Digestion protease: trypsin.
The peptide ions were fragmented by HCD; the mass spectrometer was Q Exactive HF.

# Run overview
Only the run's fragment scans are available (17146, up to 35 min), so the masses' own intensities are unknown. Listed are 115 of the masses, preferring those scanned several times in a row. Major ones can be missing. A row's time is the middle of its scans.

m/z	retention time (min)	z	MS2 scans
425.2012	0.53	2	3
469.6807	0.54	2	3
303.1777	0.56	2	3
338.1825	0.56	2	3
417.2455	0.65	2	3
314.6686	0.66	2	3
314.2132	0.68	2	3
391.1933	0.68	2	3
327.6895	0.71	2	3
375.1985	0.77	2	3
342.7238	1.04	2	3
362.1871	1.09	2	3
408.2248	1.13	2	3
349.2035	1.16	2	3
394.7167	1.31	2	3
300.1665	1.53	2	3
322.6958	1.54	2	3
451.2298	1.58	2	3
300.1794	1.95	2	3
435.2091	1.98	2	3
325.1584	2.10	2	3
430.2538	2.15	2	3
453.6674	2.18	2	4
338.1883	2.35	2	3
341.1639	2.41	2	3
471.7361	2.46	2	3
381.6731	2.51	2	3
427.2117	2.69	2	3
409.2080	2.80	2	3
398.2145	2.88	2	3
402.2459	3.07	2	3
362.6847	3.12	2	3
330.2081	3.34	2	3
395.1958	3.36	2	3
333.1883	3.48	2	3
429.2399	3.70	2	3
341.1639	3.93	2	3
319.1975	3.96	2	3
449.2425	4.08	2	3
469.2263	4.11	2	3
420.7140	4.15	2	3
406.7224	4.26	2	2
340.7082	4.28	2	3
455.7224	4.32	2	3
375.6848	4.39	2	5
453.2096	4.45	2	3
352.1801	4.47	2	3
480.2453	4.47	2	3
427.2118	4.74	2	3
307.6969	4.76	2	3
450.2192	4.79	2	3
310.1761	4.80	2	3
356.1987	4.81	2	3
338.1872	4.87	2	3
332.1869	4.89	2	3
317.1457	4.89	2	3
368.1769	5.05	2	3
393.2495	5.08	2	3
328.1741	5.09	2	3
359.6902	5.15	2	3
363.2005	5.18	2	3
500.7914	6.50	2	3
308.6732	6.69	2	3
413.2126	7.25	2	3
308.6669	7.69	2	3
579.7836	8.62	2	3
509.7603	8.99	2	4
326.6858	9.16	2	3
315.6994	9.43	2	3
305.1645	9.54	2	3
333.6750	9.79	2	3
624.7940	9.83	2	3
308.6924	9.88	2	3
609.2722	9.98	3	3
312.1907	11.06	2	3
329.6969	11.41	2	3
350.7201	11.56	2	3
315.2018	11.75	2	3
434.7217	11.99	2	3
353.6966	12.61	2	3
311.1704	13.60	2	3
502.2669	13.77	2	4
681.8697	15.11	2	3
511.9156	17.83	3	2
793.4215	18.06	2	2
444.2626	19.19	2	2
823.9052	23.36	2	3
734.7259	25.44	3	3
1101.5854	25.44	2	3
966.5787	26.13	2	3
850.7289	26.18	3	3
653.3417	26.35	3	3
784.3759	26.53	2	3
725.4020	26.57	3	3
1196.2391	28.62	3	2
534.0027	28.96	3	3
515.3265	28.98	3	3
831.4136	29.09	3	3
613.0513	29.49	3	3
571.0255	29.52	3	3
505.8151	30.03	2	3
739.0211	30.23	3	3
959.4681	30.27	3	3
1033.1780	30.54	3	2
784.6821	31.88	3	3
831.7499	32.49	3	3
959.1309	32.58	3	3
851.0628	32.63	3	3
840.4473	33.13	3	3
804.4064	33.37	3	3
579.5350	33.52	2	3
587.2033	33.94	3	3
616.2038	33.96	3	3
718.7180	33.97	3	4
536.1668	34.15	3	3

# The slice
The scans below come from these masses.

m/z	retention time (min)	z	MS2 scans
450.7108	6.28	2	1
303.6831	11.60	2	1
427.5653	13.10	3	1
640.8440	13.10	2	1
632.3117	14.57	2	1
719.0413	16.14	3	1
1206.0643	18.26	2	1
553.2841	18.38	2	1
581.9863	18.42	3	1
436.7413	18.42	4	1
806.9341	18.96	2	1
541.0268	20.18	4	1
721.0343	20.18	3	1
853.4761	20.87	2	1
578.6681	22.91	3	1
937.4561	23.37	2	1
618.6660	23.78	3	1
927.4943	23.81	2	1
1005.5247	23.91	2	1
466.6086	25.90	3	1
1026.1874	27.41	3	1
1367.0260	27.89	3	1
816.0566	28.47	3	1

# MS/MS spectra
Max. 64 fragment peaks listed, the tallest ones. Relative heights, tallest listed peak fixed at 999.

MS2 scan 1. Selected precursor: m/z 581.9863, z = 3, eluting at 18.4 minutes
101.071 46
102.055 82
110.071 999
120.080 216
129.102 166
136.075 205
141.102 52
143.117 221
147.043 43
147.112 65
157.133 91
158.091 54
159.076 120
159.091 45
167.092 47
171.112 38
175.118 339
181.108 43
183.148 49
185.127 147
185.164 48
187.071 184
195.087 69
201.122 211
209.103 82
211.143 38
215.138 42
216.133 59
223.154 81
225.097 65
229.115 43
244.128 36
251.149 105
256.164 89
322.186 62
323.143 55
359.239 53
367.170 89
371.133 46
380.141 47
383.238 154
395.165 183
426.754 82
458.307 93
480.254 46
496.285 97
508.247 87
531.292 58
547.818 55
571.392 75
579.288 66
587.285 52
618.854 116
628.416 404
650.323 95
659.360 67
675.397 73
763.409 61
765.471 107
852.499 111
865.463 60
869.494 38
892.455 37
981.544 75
First choice: DAAHLAALESHGLVALR, probability 99%
Fragment annotation: 102.055 imm. E, 110.071 imm. H, 143.117 int. GL-CO, 157.133 int. LA-CO, 158.091 y1-NH3, 159.076 a2, 167.092 int. HG-CO, 171.112 int. GL, 175.118 y1, 181.108 int. AH-CO, 185.127 int. LA, 187.071 b2, 195.087 int. HG, 209.103 int. AH, 223.154 int. HL-CO, 225.097 int. SH, 251.149 int. HL, 256.164 int. LAA, 322.186 int. AHL, 359.239 y3, 367.170 a4, 383.238 y7²⁺, 395.165 b4, 426.754 y8²⁺, 458.307 y4, 480.254 a5, 496.285 y14³⁺, 508.247 b5, 547.818 y10²⁺, 571.392 y5, 579.288 b6, 587.285 b12²⁺, 618.854 y12²⁺, 628.416 y6, 650.323 b7, 675.397 y13²⁺, 763.409 b8, 765.471 y7, 852.499 y8, 892.455 b9, 981.544 y9

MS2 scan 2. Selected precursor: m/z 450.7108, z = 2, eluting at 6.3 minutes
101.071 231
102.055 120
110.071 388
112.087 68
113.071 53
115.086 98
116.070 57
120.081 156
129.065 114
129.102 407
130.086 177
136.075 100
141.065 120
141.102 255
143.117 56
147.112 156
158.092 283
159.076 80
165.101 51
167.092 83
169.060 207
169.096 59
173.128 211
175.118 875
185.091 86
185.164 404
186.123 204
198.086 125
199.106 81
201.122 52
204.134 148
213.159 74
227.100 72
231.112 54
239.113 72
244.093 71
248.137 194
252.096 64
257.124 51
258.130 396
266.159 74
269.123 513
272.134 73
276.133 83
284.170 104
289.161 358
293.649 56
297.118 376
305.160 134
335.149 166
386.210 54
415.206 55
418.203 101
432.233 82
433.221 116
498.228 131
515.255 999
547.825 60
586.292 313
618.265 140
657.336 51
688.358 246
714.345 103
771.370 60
First choice: EGGAAPENR, probability 99%
Fragment annotation: 101.071 int. GA-CO, 102.055 a1, 112.087 imm. R-NH3, 129.065 int. GA, 141.102 int. AP-CO, 158.092 y1-NH3, 159.076 a2, 169.060 b2-H2O, 169.096 int. AP, 175.118 y1, 199.106 int. PE-CO, 227.100 int. PE, 244.093 b3, 257.124 int. GGAA, 258.130 y4²⁺, 272.134 y2-NH3, 289.161 y2, 293.649 y5²⁺, 297.118 b4-H2O, 418.203 y3, 498.228 y4-NH3, 515.255 y4, 586.292 y5, 714.345 y7, 771.370 y8

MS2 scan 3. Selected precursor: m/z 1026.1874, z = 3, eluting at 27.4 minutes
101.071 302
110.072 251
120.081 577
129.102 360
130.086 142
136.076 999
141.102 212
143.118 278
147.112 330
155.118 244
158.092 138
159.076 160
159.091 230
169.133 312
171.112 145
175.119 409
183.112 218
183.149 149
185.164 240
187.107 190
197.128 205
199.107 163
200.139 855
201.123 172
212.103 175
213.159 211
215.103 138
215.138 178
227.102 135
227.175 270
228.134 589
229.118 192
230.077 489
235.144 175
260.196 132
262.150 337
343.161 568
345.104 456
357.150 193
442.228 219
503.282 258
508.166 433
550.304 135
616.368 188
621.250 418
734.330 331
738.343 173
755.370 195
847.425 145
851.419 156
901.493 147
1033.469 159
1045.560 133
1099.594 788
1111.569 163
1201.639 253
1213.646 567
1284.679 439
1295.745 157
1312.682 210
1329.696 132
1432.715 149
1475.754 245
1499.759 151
First choice: NDDYLILDAVNNQIYVNPTADVIDQLK, probability 60%; NDDYLILDAVNNKIYVNPTADVIDQLK, probability 40%
More than one sequence is compatible with the scan.
Fragment annotation for the leading candidate: 101.071 imm. Q, 129.102 y1-H2O, 130.086 y1-NH3, 136.076 imm. Y, 147.112 y1, 230.077 b2, 260.196 y2, 345.104 b3, 357.150 int. NNQ, 503.282 y4, 508.166 b4, 550.304 y10²⁺, 616.368 y5, 621.250 b5, 734.330 b6, 847.425 b7, 901.493 y8, 1033.469 b9, 1099.594 y10, 1213.646 y11, 1475.754 y13

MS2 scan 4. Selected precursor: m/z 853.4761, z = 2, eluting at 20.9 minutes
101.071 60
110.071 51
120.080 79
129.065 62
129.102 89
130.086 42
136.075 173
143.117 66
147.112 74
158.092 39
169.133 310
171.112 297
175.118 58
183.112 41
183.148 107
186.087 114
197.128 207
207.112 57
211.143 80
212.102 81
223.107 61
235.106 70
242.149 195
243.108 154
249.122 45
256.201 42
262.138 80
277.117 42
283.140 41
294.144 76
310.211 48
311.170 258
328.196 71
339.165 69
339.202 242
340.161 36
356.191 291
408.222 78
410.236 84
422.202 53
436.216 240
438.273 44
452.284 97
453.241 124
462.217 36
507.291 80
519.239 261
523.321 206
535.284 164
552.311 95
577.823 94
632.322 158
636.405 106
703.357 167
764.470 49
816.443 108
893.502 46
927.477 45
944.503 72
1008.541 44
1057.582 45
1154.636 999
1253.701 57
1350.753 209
First choice: LGANPVPLQLAIGAEDK, probability 99%
Fragment annotation: 101.071 imm. Q, 129.065 int. GA, 129.102 y1-H2O, 130.086 y1-NH3, 143.117 a2, 147.112 y1, 158.092 int. AN-CO, 169.133 int. PV-CO, 171.112 b2, 183.148 int. PL-CO, 186.087 int. AN, 197.128 int. PV, 211.143 int. PL, 212.102 int. NP, 242.149 b3, 243.108 int. GAN, 262.138 y2, 283.140 int. ANP, 310.211 int. VPL, 311.170 int. NPV, 328.196 a4, 339.165 b4-NH3, 339.202 int. PLQ, 340.161 int. GANP, 356.191 b4, 408.222 int. NPVP, 436.216 b5-NH3, 452.284 int. PLQL, 453.241 b5, 462.217 y4, 519.239 y5, 523.321 int. PLQLA, 535.284 b6-NH3, 552.311 b6, 577.823 y11²⁺, 632.322 y6, 636.405 int. PLQLAI, 703.357 y7, 816.443 y8, 927.477 y9-NH3, 944.503 y9, 1057.582 y10, 1154.636 y11, 1253.701 y12, 1350.753 y13

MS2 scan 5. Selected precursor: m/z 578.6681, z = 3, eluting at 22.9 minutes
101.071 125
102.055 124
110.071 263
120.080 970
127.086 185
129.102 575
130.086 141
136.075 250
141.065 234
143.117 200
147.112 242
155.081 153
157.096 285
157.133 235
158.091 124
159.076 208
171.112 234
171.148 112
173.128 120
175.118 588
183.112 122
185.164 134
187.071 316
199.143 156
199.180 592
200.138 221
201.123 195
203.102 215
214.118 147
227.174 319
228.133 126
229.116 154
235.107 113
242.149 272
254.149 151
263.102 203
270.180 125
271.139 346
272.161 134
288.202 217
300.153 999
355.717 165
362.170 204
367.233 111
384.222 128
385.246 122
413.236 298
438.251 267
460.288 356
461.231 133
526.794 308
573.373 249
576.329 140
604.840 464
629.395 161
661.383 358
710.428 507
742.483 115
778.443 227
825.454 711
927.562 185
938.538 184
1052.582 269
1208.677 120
First choice: ADLLLGVNIDHIATLR, probability 99%
Fragment annotation: 110.071 imm. H, 129.102 int. GV-CO, 143.117 int. LG-CO, 157.096 int. GV, 158.091 y1-NH3, 159.076 a2, 171.112 int. LG, 175.118 y1, 187.071 b2, 199.180 int. LL-CO, 200.138 int. NI-CO, 201.123 int. DL-CO, 214.118 int. VN, 227.174 int. LL, 228.133 int. NI, 229.116 int. DL, 270.180 int. LGV, 271.139 int. GVN, 272.161 a3, 288.202 y2, 300.153 b3, 355.717 y6²⁺, 384.222 int. LGVN, 385.246 a4, 413.236 b4, 460.288 y4, 526.794 y9²⁺, 573.373 y5, 576.329 y10²⁺, 604.840 y11²⁺, 661.383 y12²⁺, 710.428 y6, 778.443 b8-H2O, 825.454 y7, 938.538 y8, 1052.582 y9, 1208.677 y11

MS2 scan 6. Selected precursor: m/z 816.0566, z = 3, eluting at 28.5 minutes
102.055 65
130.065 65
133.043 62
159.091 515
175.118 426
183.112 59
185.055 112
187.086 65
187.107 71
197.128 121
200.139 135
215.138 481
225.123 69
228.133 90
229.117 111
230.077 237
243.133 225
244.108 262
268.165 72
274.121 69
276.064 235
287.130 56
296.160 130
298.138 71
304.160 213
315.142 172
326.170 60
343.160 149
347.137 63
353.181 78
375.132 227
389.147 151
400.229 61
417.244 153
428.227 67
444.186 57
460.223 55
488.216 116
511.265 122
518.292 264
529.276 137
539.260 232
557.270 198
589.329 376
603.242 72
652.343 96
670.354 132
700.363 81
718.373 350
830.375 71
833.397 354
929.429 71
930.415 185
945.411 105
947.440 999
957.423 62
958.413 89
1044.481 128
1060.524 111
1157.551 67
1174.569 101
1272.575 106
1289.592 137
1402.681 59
First choice: ELAGWIC(cam)DVLDNINDEATIER, probability 99%
Fragment annotation: 102.055 a1, 133.043 imm. C(cam), 159.091 imm. W, 175.118 y1, 200.139 int. NI-CO, 215.138 a2, 225.123 b2-H2O, 228.133 int. NI, 229.117 int. LD, 230.077 int. DN, 243.133 b2, 244.108 int. GW, 274.121 int. IC(cam), 276.064 int. C(cam)D, 287.130 y2-NH3, 296.160 b3-H2O, 304.160 y2, 315.142 int. AGW, 343.160 int. LDN, 353.181 b4-H2O, 375.132 int. C(cam)DV, 389.147 int. IC(cam)D, 417.244 y3, 428.227 int. LAGW, 488.216 int. IC(cam)DV, 518.292 y4, 529.276 a5, 539.260 b5-H2O, 557.270 b5, 589.329 y5, 652.343 b6-H2O, 670.354 b6, 700.363 y6-H2O, 718.373 y6, 833.397 y7, 929.429 y8-H2O, 930.415 y8-NH3, 945.411 b8, 947.440 y8, 1044.481 b9, 1060.524 y9, 1174.569 y10, 1289.592 y11, 1402.681 y12

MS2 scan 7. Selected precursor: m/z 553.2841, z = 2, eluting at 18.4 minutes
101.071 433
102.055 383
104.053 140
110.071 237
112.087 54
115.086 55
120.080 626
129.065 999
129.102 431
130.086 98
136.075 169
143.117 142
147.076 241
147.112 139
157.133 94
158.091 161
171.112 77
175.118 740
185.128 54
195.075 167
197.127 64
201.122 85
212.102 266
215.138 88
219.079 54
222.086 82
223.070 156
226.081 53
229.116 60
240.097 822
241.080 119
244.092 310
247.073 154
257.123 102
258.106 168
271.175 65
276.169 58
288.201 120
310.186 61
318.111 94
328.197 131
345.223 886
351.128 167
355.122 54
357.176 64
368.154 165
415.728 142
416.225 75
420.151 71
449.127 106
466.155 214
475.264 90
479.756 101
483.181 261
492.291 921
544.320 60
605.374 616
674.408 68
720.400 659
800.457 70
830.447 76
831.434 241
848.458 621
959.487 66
First choice: EQQDLFGLR, probability 99%
Fragment annotation: 101.071 imm. Q, 102.055 a1, 112.087 imm. R-NH3, 120.080 imm. F, 143.117 int. GL-CO, 158.091 y1-NH3, 171.112 int. GL, 175.118 y1, 201.122 int. DL-CO, 229.116 int. DL, 240.097 b2-H2O, 241.080 b2-NH3, 244.092 int. QD, 257.123 int. QQ, 258.106 b2, 271.175 y2-NH3, 288.201 y2, 328.197 y3-NH3, 345.223 y3, 357.176 int. QDL, 368.154 b3-H2O, 415.728 y7-H2O²⁺, 475.264 y4-NH3, 479.756 y8-H2O²⁺, 483.181 b4-H2O, 492.291 y4, 605.374 y5, 720.400 y6, 830.447 y7-H2O, 831.434 y7-NH3, 848.458 y7, 959.487 y8-NH3

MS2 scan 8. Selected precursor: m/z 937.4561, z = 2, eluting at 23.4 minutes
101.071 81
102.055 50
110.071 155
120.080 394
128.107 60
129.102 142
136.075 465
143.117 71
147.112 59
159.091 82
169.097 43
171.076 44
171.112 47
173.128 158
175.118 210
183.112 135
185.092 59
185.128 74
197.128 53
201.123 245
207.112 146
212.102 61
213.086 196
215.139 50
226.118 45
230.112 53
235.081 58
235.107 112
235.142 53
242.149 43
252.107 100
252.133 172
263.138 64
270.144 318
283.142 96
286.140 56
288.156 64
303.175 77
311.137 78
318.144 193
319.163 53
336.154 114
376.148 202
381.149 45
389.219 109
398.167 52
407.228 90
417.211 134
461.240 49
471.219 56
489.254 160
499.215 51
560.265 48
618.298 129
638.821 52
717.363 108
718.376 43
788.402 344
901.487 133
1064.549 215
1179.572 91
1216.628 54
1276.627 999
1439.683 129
First choice: no peptide assigned

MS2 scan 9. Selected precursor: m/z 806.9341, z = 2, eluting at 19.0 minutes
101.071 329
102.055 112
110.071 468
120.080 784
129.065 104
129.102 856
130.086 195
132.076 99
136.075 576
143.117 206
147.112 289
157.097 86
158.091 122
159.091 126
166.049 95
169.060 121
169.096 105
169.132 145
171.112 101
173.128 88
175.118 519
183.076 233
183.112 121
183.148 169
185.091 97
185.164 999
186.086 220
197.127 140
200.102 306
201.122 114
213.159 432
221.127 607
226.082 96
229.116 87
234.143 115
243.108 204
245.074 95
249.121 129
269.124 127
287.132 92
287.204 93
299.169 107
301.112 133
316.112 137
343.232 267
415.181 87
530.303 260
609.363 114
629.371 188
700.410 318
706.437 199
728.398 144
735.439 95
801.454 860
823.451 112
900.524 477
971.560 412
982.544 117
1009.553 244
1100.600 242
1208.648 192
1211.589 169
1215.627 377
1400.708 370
First choice: VIGQDEAVTAVANAVR, probability 99%
Fragment annotation: 101.071 imm. Q, 102.055 imm. E, 158.091 y1-NH3, 175.118 y1, 185.164 a2, 213.159 b2, 299.169 int. IGQ, 301.112 int. GQD, 316.112 int. DEA, 415.181 int. DEAV, 530.303 y5, 629.371 y6, 700.410 y7, 801.454 y8, 900.524 y9, 971.560 y10, 1100.600 y11, 1215.627 y12, 1400.708 y14

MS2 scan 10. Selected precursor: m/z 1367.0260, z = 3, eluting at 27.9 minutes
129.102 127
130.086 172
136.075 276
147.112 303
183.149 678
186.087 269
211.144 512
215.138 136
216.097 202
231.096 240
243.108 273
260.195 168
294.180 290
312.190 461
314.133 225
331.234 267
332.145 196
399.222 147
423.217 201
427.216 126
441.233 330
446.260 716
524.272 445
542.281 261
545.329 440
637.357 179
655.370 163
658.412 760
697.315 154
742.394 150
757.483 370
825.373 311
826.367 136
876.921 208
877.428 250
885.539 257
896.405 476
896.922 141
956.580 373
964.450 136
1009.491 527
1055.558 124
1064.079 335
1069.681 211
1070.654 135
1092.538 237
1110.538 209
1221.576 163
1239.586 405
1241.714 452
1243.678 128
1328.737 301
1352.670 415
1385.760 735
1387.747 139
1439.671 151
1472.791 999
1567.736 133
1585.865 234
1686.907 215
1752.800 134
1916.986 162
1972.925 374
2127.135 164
First choice: ISEETHQALTELSQNAGYPITETLSGSGDLAQVLVDAIK, probability 99%
Fragment annotation: 129.102 y1-H2O, 130.086 y1-NH3, 136.075 imm. Y, 147.112 y1, 183.149 int. PI-CO, 186.087 int. NA, 211.144 int. PI, 215.138 int. LT, 216.097 int. SQ, 231.096 int. ET, 243.108 int. QN, 260.195 y2, 294.180 int. PIT-H2O, 312.190 int. PIT, 314.133 int. TET-H2O, 331.234 y3, 332.145 int. TET, 399.222 int. LVDA, 441.233 int. PITE, 446.260 y4, 542.281 int. PITET, 545.329 y5, 658.412 y6, 697.315 b6, 757.483 y7, 825.373 b7, 876.921 b16²⁺, 877.428 b16²⁺ isotope, 885.539 y8, 896.405 b8, 896.922 b17-NH3²⁺, 956.580 y9, 1009.491 b9, 1055.558 y21-NH3²⁺, 1064.079 y21²⁺, 1092.538 b10-H2O, 1110.538 b10, 1221.576 b11-H2O, 1239.586 b11, 1241.714 y12, 1328.737 y13, 1352.670 b12, 1385.760 y14, 1472.791 y15, 1585.865 y16, 1686.907 y17, 1972.925 b18, 2127.135 y21

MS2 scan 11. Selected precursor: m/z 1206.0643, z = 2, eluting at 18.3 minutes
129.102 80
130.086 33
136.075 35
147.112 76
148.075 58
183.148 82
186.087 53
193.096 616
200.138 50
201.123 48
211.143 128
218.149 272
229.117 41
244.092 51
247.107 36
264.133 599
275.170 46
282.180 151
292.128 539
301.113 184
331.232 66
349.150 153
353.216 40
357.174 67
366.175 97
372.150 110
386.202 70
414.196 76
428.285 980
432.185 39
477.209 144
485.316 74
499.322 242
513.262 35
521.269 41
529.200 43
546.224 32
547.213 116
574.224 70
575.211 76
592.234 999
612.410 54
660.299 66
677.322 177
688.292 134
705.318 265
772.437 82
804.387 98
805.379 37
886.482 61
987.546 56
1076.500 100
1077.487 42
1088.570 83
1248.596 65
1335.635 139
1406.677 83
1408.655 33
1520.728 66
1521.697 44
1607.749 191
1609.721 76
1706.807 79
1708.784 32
First choice: (cam)-YAGQDIVSNASC(cam)TTNC(cam)LAPLAK, probability 65%
Fragment annotation: 129.102 y1-H2O, 130.086 y1-NH3, 136.075 imm. Y, 147.112 y1, 183.148 int. PL-CO, 186.087 int. GQ, 193.096 a1, 200.138 y2-H2O, 201.123 y2-NH3, 211.143 int. PL, 218.149 y2, 229.117 int. DI, 244.092 int. QD, 264.133 a2, 282.180 int. LAP, 292.128 b2, 301.113 int. GQD, 331.232 y3, 349.150 b3, 353.216 int. APLA, 357.174 int. QDI, 372.150 int. AGQD, 414.196 int. GQDI, 428.285 y4, 477.209 b4, 499.322 y5, 574.224 b5-H2O, 575.211 b5-NH3, 592.234 b5, 612.410 y6, 677.322 a6, 688.292 b6-NH3, 705.318 b6, 772.437 y7, 804.387 b7, 886.482 y8, 1076.500 b10, 1088.570 y10, 1248.596 y11, 1335.635 y12, 1406.677 y13, 1520.728 y14, 1607.749 y15, 1706.807 y16

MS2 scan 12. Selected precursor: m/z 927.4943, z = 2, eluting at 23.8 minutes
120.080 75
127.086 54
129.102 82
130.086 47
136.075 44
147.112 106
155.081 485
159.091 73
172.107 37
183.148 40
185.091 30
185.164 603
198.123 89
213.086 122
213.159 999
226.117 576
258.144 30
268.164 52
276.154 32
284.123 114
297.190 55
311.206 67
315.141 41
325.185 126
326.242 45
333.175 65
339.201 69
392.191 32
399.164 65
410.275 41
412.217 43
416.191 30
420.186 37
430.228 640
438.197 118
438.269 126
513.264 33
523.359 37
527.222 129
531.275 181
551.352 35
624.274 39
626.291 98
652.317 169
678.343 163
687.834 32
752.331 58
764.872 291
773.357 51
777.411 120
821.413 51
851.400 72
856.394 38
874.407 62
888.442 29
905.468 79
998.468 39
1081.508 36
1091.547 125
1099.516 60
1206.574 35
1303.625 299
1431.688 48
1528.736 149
First choice: VLLPGAPDWQVFTPGEK, probability 99%
Fragment annotation: 120.080 imm. F, 127.086 int. PG-CO, 129.102 y1-H2O, 130.086 y1-NH3, 147.112 y1, 155.081 int. PG, 159.091 imm. W, 185.091 int. PD-CO, 185.164 a2, 213.086 int. PD, 213.159 b2, 226.117 int. PGA, 258.144 y2-H2O, 268.164 int. LPG, 276.154 y2, 284.123 int. APD, 315.141 int. WQ, 326.242 b3, 333.175 y3, 339.201 int. LPGA, 399.164 int. PDW, 412.217 y4-H2O, 430.228 y4, 438.197 int. PGAPD, 513.264 y5-H2O, 523.359 a6, 527.222 int. PDWQ, 531.275 y5, 551.352 b6, 624.274 int. PGAPDW, 626.291 int. PDWQV, 652.317 y11²⁺, 678.343 y6, 687.834 y12²⁺, 764.872 y14²⁺, 773.357 int. PDWQVF, 777.411 y7, 821.413 y15²⁺, 888.442 y8-NH3, 905.468 y8, 1091.547 y9, 1206.574 y10, 1303.625 y11, 1431.688 y13, 1528.736 y14

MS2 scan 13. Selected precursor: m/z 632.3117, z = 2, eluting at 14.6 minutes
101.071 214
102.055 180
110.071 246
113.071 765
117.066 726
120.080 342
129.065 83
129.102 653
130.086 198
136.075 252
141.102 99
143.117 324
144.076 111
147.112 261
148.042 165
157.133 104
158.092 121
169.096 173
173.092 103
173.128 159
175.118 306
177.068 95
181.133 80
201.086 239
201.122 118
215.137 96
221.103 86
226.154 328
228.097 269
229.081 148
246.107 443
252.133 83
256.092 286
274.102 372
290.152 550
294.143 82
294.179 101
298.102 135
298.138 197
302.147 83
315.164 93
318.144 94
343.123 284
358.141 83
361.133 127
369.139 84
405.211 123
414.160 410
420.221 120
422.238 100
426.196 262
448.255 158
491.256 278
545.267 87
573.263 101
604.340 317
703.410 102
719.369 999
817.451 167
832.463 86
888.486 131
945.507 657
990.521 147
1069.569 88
First choice: (cam)-SESAIPAEQFK, probability 65%; SE(cam)SAIPAEQFK, probability 10%
The fragments leave the site open.
Fragment annotation for the leading candidate: 101.071 imm. Q, 102.055 imm. E, 117.066 a1, 120.080 imm. F, 129.102 y1-H2O, 130.086 y1-NH3, 147.112 y1, 246.107 a2, 256.092 b2-H2O, 274.102 b2, 294.179 y2, 298.138 int. PAE, 343.123 b3-H2O, 361.133 b3, 405.211 y3-NH3, 414.160 b4-H2O, 422.238 y3, 426.196 int. PAEQ, 573.263 int. PAEQF, 719.369 y6, 990.521 y9

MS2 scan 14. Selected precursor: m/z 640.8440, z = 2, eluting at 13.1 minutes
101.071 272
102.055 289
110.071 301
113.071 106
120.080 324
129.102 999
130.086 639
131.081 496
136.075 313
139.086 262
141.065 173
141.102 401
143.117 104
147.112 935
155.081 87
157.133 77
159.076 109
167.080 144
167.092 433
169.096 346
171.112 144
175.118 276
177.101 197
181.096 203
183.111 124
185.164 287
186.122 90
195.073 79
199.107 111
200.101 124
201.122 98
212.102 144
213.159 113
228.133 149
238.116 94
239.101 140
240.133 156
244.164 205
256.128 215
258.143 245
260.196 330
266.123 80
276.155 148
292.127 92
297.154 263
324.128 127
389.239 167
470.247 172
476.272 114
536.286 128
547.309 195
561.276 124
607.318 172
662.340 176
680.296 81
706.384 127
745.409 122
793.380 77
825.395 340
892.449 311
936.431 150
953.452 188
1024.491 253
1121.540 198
First choice: VIEH(cam)AVADLEK, probability 75%
Fragment annotation: 102.055 imm. E, 110.071 imm. H, 129.102 y1-H2O, 130.086 y1-NH3, 147.112 y1, 185.164 a2, 213.159 b2, 258.143 y2-H2O, 276.155 y2, 389.239 y3, 470.247 y8²⁺, 536.286 b4, 607.318 b5, 706.384 b6, 745.409 y7, 892.449 b8

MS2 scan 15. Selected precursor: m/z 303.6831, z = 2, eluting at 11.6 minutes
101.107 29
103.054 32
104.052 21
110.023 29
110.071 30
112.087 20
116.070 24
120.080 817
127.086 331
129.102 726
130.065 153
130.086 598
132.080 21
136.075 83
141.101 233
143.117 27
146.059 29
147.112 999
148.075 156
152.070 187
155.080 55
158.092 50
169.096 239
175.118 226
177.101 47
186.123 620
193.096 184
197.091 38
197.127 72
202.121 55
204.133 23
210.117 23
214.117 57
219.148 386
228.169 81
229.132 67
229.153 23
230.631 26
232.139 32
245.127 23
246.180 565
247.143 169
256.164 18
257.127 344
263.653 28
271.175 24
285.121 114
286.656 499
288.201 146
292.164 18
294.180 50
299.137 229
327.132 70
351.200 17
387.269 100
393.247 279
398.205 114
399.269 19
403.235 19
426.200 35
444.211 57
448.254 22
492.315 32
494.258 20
First choice: not identified

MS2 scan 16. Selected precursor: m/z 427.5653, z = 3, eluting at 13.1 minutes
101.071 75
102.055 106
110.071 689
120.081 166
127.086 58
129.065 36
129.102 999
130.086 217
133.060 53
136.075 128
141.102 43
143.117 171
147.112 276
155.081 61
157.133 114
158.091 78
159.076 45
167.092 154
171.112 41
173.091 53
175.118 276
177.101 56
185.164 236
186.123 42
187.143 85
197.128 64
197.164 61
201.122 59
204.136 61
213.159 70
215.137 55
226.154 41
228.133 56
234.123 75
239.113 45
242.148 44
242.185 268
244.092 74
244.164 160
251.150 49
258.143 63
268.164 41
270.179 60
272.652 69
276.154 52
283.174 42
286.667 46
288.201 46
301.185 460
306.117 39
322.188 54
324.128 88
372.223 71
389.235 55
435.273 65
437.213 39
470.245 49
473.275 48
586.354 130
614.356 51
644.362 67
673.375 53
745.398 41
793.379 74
First choice: VIEH(cam)AVADLEK, probability 65%
Fragment annotation: 102.055 imm. E, 110.071 imm. H, 129.102 y1-H2O, 130.086 y1-NH3, 147.112 y1, 185.164 a2, 213.159 b2, 242.148 int. AVA, 258.143 y2-H2O, 276.154 y2, 389.235 y3, 437.213 int. IEH(cam), 470.245 y8²⁺, 745.398 y7

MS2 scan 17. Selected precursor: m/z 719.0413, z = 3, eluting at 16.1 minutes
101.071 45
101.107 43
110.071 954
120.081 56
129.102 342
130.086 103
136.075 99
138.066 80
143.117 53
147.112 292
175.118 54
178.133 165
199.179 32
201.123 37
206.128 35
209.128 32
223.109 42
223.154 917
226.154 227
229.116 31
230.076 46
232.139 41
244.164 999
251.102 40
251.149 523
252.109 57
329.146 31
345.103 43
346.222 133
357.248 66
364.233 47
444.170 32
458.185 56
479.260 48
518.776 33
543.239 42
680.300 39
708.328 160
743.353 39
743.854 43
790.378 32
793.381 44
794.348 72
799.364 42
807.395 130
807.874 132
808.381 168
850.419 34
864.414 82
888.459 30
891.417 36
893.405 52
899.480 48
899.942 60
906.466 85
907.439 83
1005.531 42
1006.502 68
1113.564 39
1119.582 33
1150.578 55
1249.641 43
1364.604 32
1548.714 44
First choice: HILDNDVVVNHNDELALPK, probability 99%
Fragment annotation: 101.107 imm. K, 110.071 imm. H, 129.102 y1-H2O, 130.086 y1-NH3, 147.112 y1, 201.123 int. LD-CO, 223.154 a2, 226.154 y2-H2O, 229.116 int. LD, 230.076 int. DN, 244.164 y2, 251.149 b2, 252.109 int. NH, 329.146 int. NDV, 345.103 int. DND, 346.222 b3-H2O, 357.248 y3, 364.233 b3, 444.170 int. DNDV, 458.185 int. LDND, 479.260 b4, 518.776 y9²⁺, 708.328 b6, 743.353 b13²⁺, 743.854 b13²⁺ isotope, 799.364 b14-NH3²⁺, 807.395 b7, 807.874 b14²⁺, 808.381 b14²⁺ isotope, 864.414 b15²⁺, 888.459 b8-H2O, 891.417 b16-NH3²⁺, 899.480 y8, 899.942 b16²⁺, 906.466 b8, 1005.531 b9, 1119.582 b10, 1150.578 y10, 1249.641 y11

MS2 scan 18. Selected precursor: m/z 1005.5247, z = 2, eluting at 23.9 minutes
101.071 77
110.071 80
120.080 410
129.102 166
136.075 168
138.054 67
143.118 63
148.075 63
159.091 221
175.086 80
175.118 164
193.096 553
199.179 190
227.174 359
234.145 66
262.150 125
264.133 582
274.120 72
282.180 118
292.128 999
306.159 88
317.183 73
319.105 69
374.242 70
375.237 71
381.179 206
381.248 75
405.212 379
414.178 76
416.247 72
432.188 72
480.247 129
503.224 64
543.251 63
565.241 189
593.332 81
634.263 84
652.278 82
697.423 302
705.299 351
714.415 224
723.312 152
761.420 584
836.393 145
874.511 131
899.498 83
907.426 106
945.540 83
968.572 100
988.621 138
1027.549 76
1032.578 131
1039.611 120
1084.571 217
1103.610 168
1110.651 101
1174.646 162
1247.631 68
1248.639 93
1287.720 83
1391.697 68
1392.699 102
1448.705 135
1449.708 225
First choice: (cam)-YAIC(cam)SALAASALPALVM(ox)SK, probability 75%
Fragment annotation: 129.102 y1-H2O, 136.075 imm. Y, 193.096 a1, 234.145 y2, 264.133 a2, 274.120 b2-H2O, 282.180 int. ALP, 292.128 b2, 317.183 y3-CH4SO, 319.105 int. C(cam)SA, 381.179 y3, 381.248 int. PALV, 405.212 b3, 416.247 y4-CH4SO, 432.188 int. AIC(cam)S, 480.247 y4, 565.241 b4, 593.332 y5, 634.263 b5-H2O, 652.278 b5, 697.423 y7-CH4SO, 705.299 b6-H2O, 723.312 b6, 761.420 y7, 836.393 b7, 874.511 y8, 907.426 b8, 945.540 y9, 968.572 y10-CH4SO, 1032.578 y10, 1039.611 y11-CH4SO, 1103.610 y11, 1110.651 y12-CH4SO, 1174.646 y12, 1287.720 y13

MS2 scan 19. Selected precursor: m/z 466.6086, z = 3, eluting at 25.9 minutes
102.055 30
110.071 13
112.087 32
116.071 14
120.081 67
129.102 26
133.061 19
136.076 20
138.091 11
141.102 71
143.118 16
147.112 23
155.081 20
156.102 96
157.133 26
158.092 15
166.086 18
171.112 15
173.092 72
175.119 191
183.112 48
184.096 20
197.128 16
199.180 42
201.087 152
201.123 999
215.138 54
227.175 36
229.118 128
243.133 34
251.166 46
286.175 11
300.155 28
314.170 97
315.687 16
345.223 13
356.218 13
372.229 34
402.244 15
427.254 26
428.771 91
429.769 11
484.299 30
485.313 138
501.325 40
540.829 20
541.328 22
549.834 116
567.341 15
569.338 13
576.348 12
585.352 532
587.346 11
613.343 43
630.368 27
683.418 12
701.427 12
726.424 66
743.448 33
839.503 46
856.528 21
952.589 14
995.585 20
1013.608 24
First choice: DIAEILLEGLRR, probability 99%
Fragment annotation: 102.055 imm. E, 112.087 imm. R-NH3, 143.118 int. GL-CO, 158.092 y1-NH3, 171.112 int. GL, 173.092 int. AE-CO, 175.119 y1, 199.180 int. IL-CO, 201.087 int. AE, 201.123 a2, 215.138 int. EI-CO, 227.175 int. IL, 229.118 b2, 243.133 int. EI, 251.166 y4²⁺, 300.155 b3, 314.170 int. IAE, 315.687 y5²⁺, 356.218 int. EIL, 372.229 y6²⁺, 427.254 int. IAEI, 428.771 y7²⁺, 484.299 y4-NH3, 485.313 y8²⁺, 501.325 y4, 540.829 y9-H2O²⁺, 541.328 y9-H2O²⁺ isotope, 549.834 y9²⁺, 576.348 y10-H2O²⁺, 585.352 y10²⁺, 613.343 y5-NH3, 630.368 y5, 726.424 y6-NH3, 743.448 y6, 839.503 y7-NH3, 856.528 y7, 952.589 y8-NH3

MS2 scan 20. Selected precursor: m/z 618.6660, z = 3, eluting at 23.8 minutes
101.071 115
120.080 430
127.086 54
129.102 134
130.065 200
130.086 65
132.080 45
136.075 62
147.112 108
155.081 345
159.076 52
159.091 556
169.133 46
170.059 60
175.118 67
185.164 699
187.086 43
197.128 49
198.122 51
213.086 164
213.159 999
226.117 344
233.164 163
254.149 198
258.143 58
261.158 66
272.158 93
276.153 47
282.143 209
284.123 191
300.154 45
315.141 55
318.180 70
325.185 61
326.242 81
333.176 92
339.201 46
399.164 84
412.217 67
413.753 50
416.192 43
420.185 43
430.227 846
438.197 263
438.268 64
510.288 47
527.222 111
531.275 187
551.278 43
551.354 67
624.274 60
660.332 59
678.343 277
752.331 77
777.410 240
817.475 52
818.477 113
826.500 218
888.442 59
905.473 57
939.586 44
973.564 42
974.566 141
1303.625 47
The same neutral mass as scan 12, at another charge and at about the same time. The peaks in common include that scan's y2, y3, y4, y5, y6, y7, y8 and y11.
First choice: VLLPGAPDWQVFTPGEK, probability 99%
Fragment annotation: 101.071 imm. Q, 120.080 imm. F, 127.086 int. PG-CO, 129.102 y1-H2O, 130.086 y1-NH3, 147.112 y1, 155.081 int. PG, 159.091 imm. W, 185.164 a2, 213.086 int. PD, 213.159 b2, 226.117 int. PGA, 258.143 y2-H2O, 276.153 y2, 284.123 int. APD, 315.141 int. WQ, 326.242 b3, 333.176 y3, 339.201 int. LPGA, 399.164 int. PDW, 412.217 y4-H2O, 430.227 y4, 438.197 int. PGAPD, 527.222 int. PDWQ, 531.275 y5, 551.354 b6, 624.274 int. PGAPDW, 660.332 y6-H2O, 678.343 y6, 777.410 y7, 888.442 y8-NH3, 905.473 y8, 1303.625 y11

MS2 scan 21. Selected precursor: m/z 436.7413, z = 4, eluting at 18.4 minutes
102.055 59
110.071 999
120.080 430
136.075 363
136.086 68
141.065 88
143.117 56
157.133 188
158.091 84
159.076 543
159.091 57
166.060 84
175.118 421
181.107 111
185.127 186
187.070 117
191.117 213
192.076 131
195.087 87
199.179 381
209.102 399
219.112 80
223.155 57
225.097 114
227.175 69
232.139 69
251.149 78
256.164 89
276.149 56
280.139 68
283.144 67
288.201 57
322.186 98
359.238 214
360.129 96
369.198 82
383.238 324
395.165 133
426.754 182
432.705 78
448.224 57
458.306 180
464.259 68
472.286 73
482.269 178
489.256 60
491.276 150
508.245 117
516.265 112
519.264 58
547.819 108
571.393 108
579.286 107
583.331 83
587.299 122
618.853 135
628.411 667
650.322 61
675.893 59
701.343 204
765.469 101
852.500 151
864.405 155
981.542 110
The same neutral mass as scan 1, at another charge and at about the same time. Shared peaks include that scan's y6, y7, y7²⁺, y8, y8²⁺, y9, y10²⁺ and y12²⁺.
First choice: DAAHLAALESHGLVALR, probability 99%
Fragment annotation: 102.055 imm. E, 110.071 imm. H, 157.133 int. LA-CO, 158.091 y1-NH3, 159.076 a2, 175.118 y1, 181.107 int. AH-CO, 185.127 int. LA, 187.070 b2, 195.087 int. HG, 209.102 int. AH, 223.155 int. HL-CO, 225.097 int. SH, 251.149 int. HL, 256.164 int. LAA, 280.139 int. AAH, 288.201 y2, 322.186 int. AHL, 359.238 y3, 383.238 y7²⁺, 395.165 b4, 426.754 y8²⁺, 458.306 y4, 482.269 y9-H2O²⁺, 491.276 y9²⁺, 508.245 b5, 547.819 y10²⁺, 571.393 y5, 579.286 b6, 583.331 y11²⁺, 618.853 y12²⁺, 628.411 y6, 650.322 b7, 765.469 y7, 852.500 y8, 981.542 y9

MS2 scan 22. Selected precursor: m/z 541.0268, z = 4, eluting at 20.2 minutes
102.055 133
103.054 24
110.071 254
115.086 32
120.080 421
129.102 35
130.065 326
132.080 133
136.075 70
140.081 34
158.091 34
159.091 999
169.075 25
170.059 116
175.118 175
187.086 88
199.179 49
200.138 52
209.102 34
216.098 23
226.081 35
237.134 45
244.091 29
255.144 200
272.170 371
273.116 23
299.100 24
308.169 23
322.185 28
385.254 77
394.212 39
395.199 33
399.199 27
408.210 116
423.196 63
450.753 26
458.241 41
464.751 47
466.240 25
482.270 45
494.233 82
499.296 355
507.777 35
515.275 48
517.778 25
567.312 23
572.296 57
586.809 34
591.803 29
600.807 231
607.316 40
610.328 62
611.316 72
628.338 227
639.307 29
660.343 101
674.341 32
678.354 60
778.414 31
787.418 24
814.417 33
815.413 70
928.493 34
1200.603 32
First choice: ADVHAIAHLTGGGFWENIPR, probability 99%
Fragment annotation: 102.055 imm. E, 110.071 imm. H, 120.080 imm. F, 158.091 y1-NH3, 159.091 imm. W, 175.118 y1, 209.102 int. HA, 216.098 int. TGG, 226.081 int. EN-H2O, 237.134 int. VH, 244.091 int. EN, 255.144 y2-NH3, 272.170 y2, 273.116 int. TGGG, 308.169 int. VHA, 322.185 int. HAI, 385.254 y3, 395.199 a4, 408.210 b8²⁺, 423.196 b4, 464.751 b9²⁺, 466.240 a5, 482.270 y4-NH3, 494.233 b5, 499.296 y4, 515.275 b10²⁺, 572.296 b12²⁺, 591.803 b13-H2O²⁺, 600.807 b13²⁺, 607.316 b6, 610.328 y5-H2O, 611.316 y5-NH3, 628.338 y5, 660.343 b7-H2O, 674.341 b14²⁺, 678.354 b7, 787.418 a8, 814.417 y6, 815.413 b8, 928.493 b9, 1200.603 b13

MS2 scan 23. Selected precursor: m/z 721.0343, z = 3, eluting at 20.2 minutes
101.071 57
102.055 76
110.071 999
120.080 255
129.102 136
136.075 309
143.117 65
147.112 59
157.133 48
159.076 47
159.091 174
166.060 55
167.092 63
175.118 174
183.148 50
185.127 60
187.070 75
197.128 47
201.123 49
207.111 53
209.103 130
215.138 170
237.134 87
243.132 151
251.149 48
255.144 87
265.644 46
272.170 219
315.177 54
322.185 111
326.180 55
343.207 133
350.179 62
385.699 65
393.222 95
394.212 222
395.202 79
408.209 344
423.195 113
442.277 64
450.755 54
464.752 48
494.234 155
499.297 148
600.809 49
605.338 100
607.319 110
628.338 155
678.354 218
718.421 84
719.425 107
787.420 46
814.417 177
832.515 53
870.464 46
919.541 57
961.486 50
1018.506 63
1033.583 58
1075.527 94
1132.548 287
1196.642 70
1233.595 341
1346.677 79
Same neutral mass as scan 22, at another charge and at about the same time. Recurring here: scan 22's b8²⁺, b9²⁺, b13²⁺, y1, y2, y4, y5 and y6.
First choice: ADVHAIAHLTGGGFWENIPR, probability 99%
Fragment annotation: 102.055 imm. E, 110.071 imm. H, 120.080 imm. F, 157.133 int. AI-CO, 159.076 a2, 159.091 imm. W, 175.118 y1, 185.127 int. AI, 187.070 b2, 197.128 int. LT-H2O, 209.103 int. HA, 215.138 int. LT, 237.134 int. VH, 251.149 int. HL, 255.144 y2-NH3, 272.170 y2, 322.185 int. HAI, 393.222 int. HAIA, 395.202 a4, 408.209 b8²⁺, 423.195 b4, 464.752 b9²⁺, 494.234 b5, 499.297 y4, 600.809 b13²⁺, 607.319 b6, 628.338 y5, 678.354 b7, 814.417 y6, 961.486 y7, 1018.506 y8, 1075.527 y9, 1132.548 y10, 1233.595 y11, 1346.677 y12

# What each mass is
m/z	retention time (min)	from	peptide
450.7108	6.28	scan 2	EGGAAPENR
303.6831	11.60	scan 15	unknown
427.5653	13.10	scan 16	VIEH(cam)AVADLEK (uncertain)
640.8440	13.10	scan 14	VIEH(cam)AVADLEK (uncertain)
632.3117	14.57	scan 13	(cam)-SESAIPAEQFK (uncertain)
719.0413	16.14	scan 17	HILDNDVVVNHNDELALPK
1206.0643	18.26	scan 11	(cam)-YAGQDIVSNASC(cam)TTNC(cam)LAPLAK (uncertain)
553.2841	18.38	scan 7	EQQDLFGLR
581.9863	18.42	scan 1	DAAHLAALESHGLVALR
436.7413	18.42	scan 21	DAAHLAALESHGLVALR
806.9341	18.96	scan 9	VIGQDEAVTAVANAVR
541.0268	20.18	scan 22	ADVHAIAHLTGGGFWENIPR
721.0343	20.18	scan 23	ADVHAIAHLTGGGFWENIPR
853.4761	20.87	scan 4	LGANPVPLQLAIGAEDK
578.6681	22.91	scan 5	ADLLLGVNIDHIATLR
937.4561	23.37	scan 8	unknown
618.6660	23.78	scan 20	VLLPGAPDWQVFTPGEK
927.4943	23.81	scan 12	VLLPGAPDWQVFTPGEK
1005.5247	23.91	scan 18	(cam)-YAIC(cam)SALAASALPALVM(ox)SK (uncertain)
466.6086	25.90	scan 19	DIAEILLEGLRR
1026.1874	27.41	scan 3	NDDYLILDAVNNQIYVNPTADVIDQLK (uncertain)
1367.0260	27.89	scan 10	ISEETHQALTELSQNAGYPITETLSGSGDLAQVLVDAIK
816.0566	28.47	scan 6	ELAGWIC(cam)DVLDNINDEATIER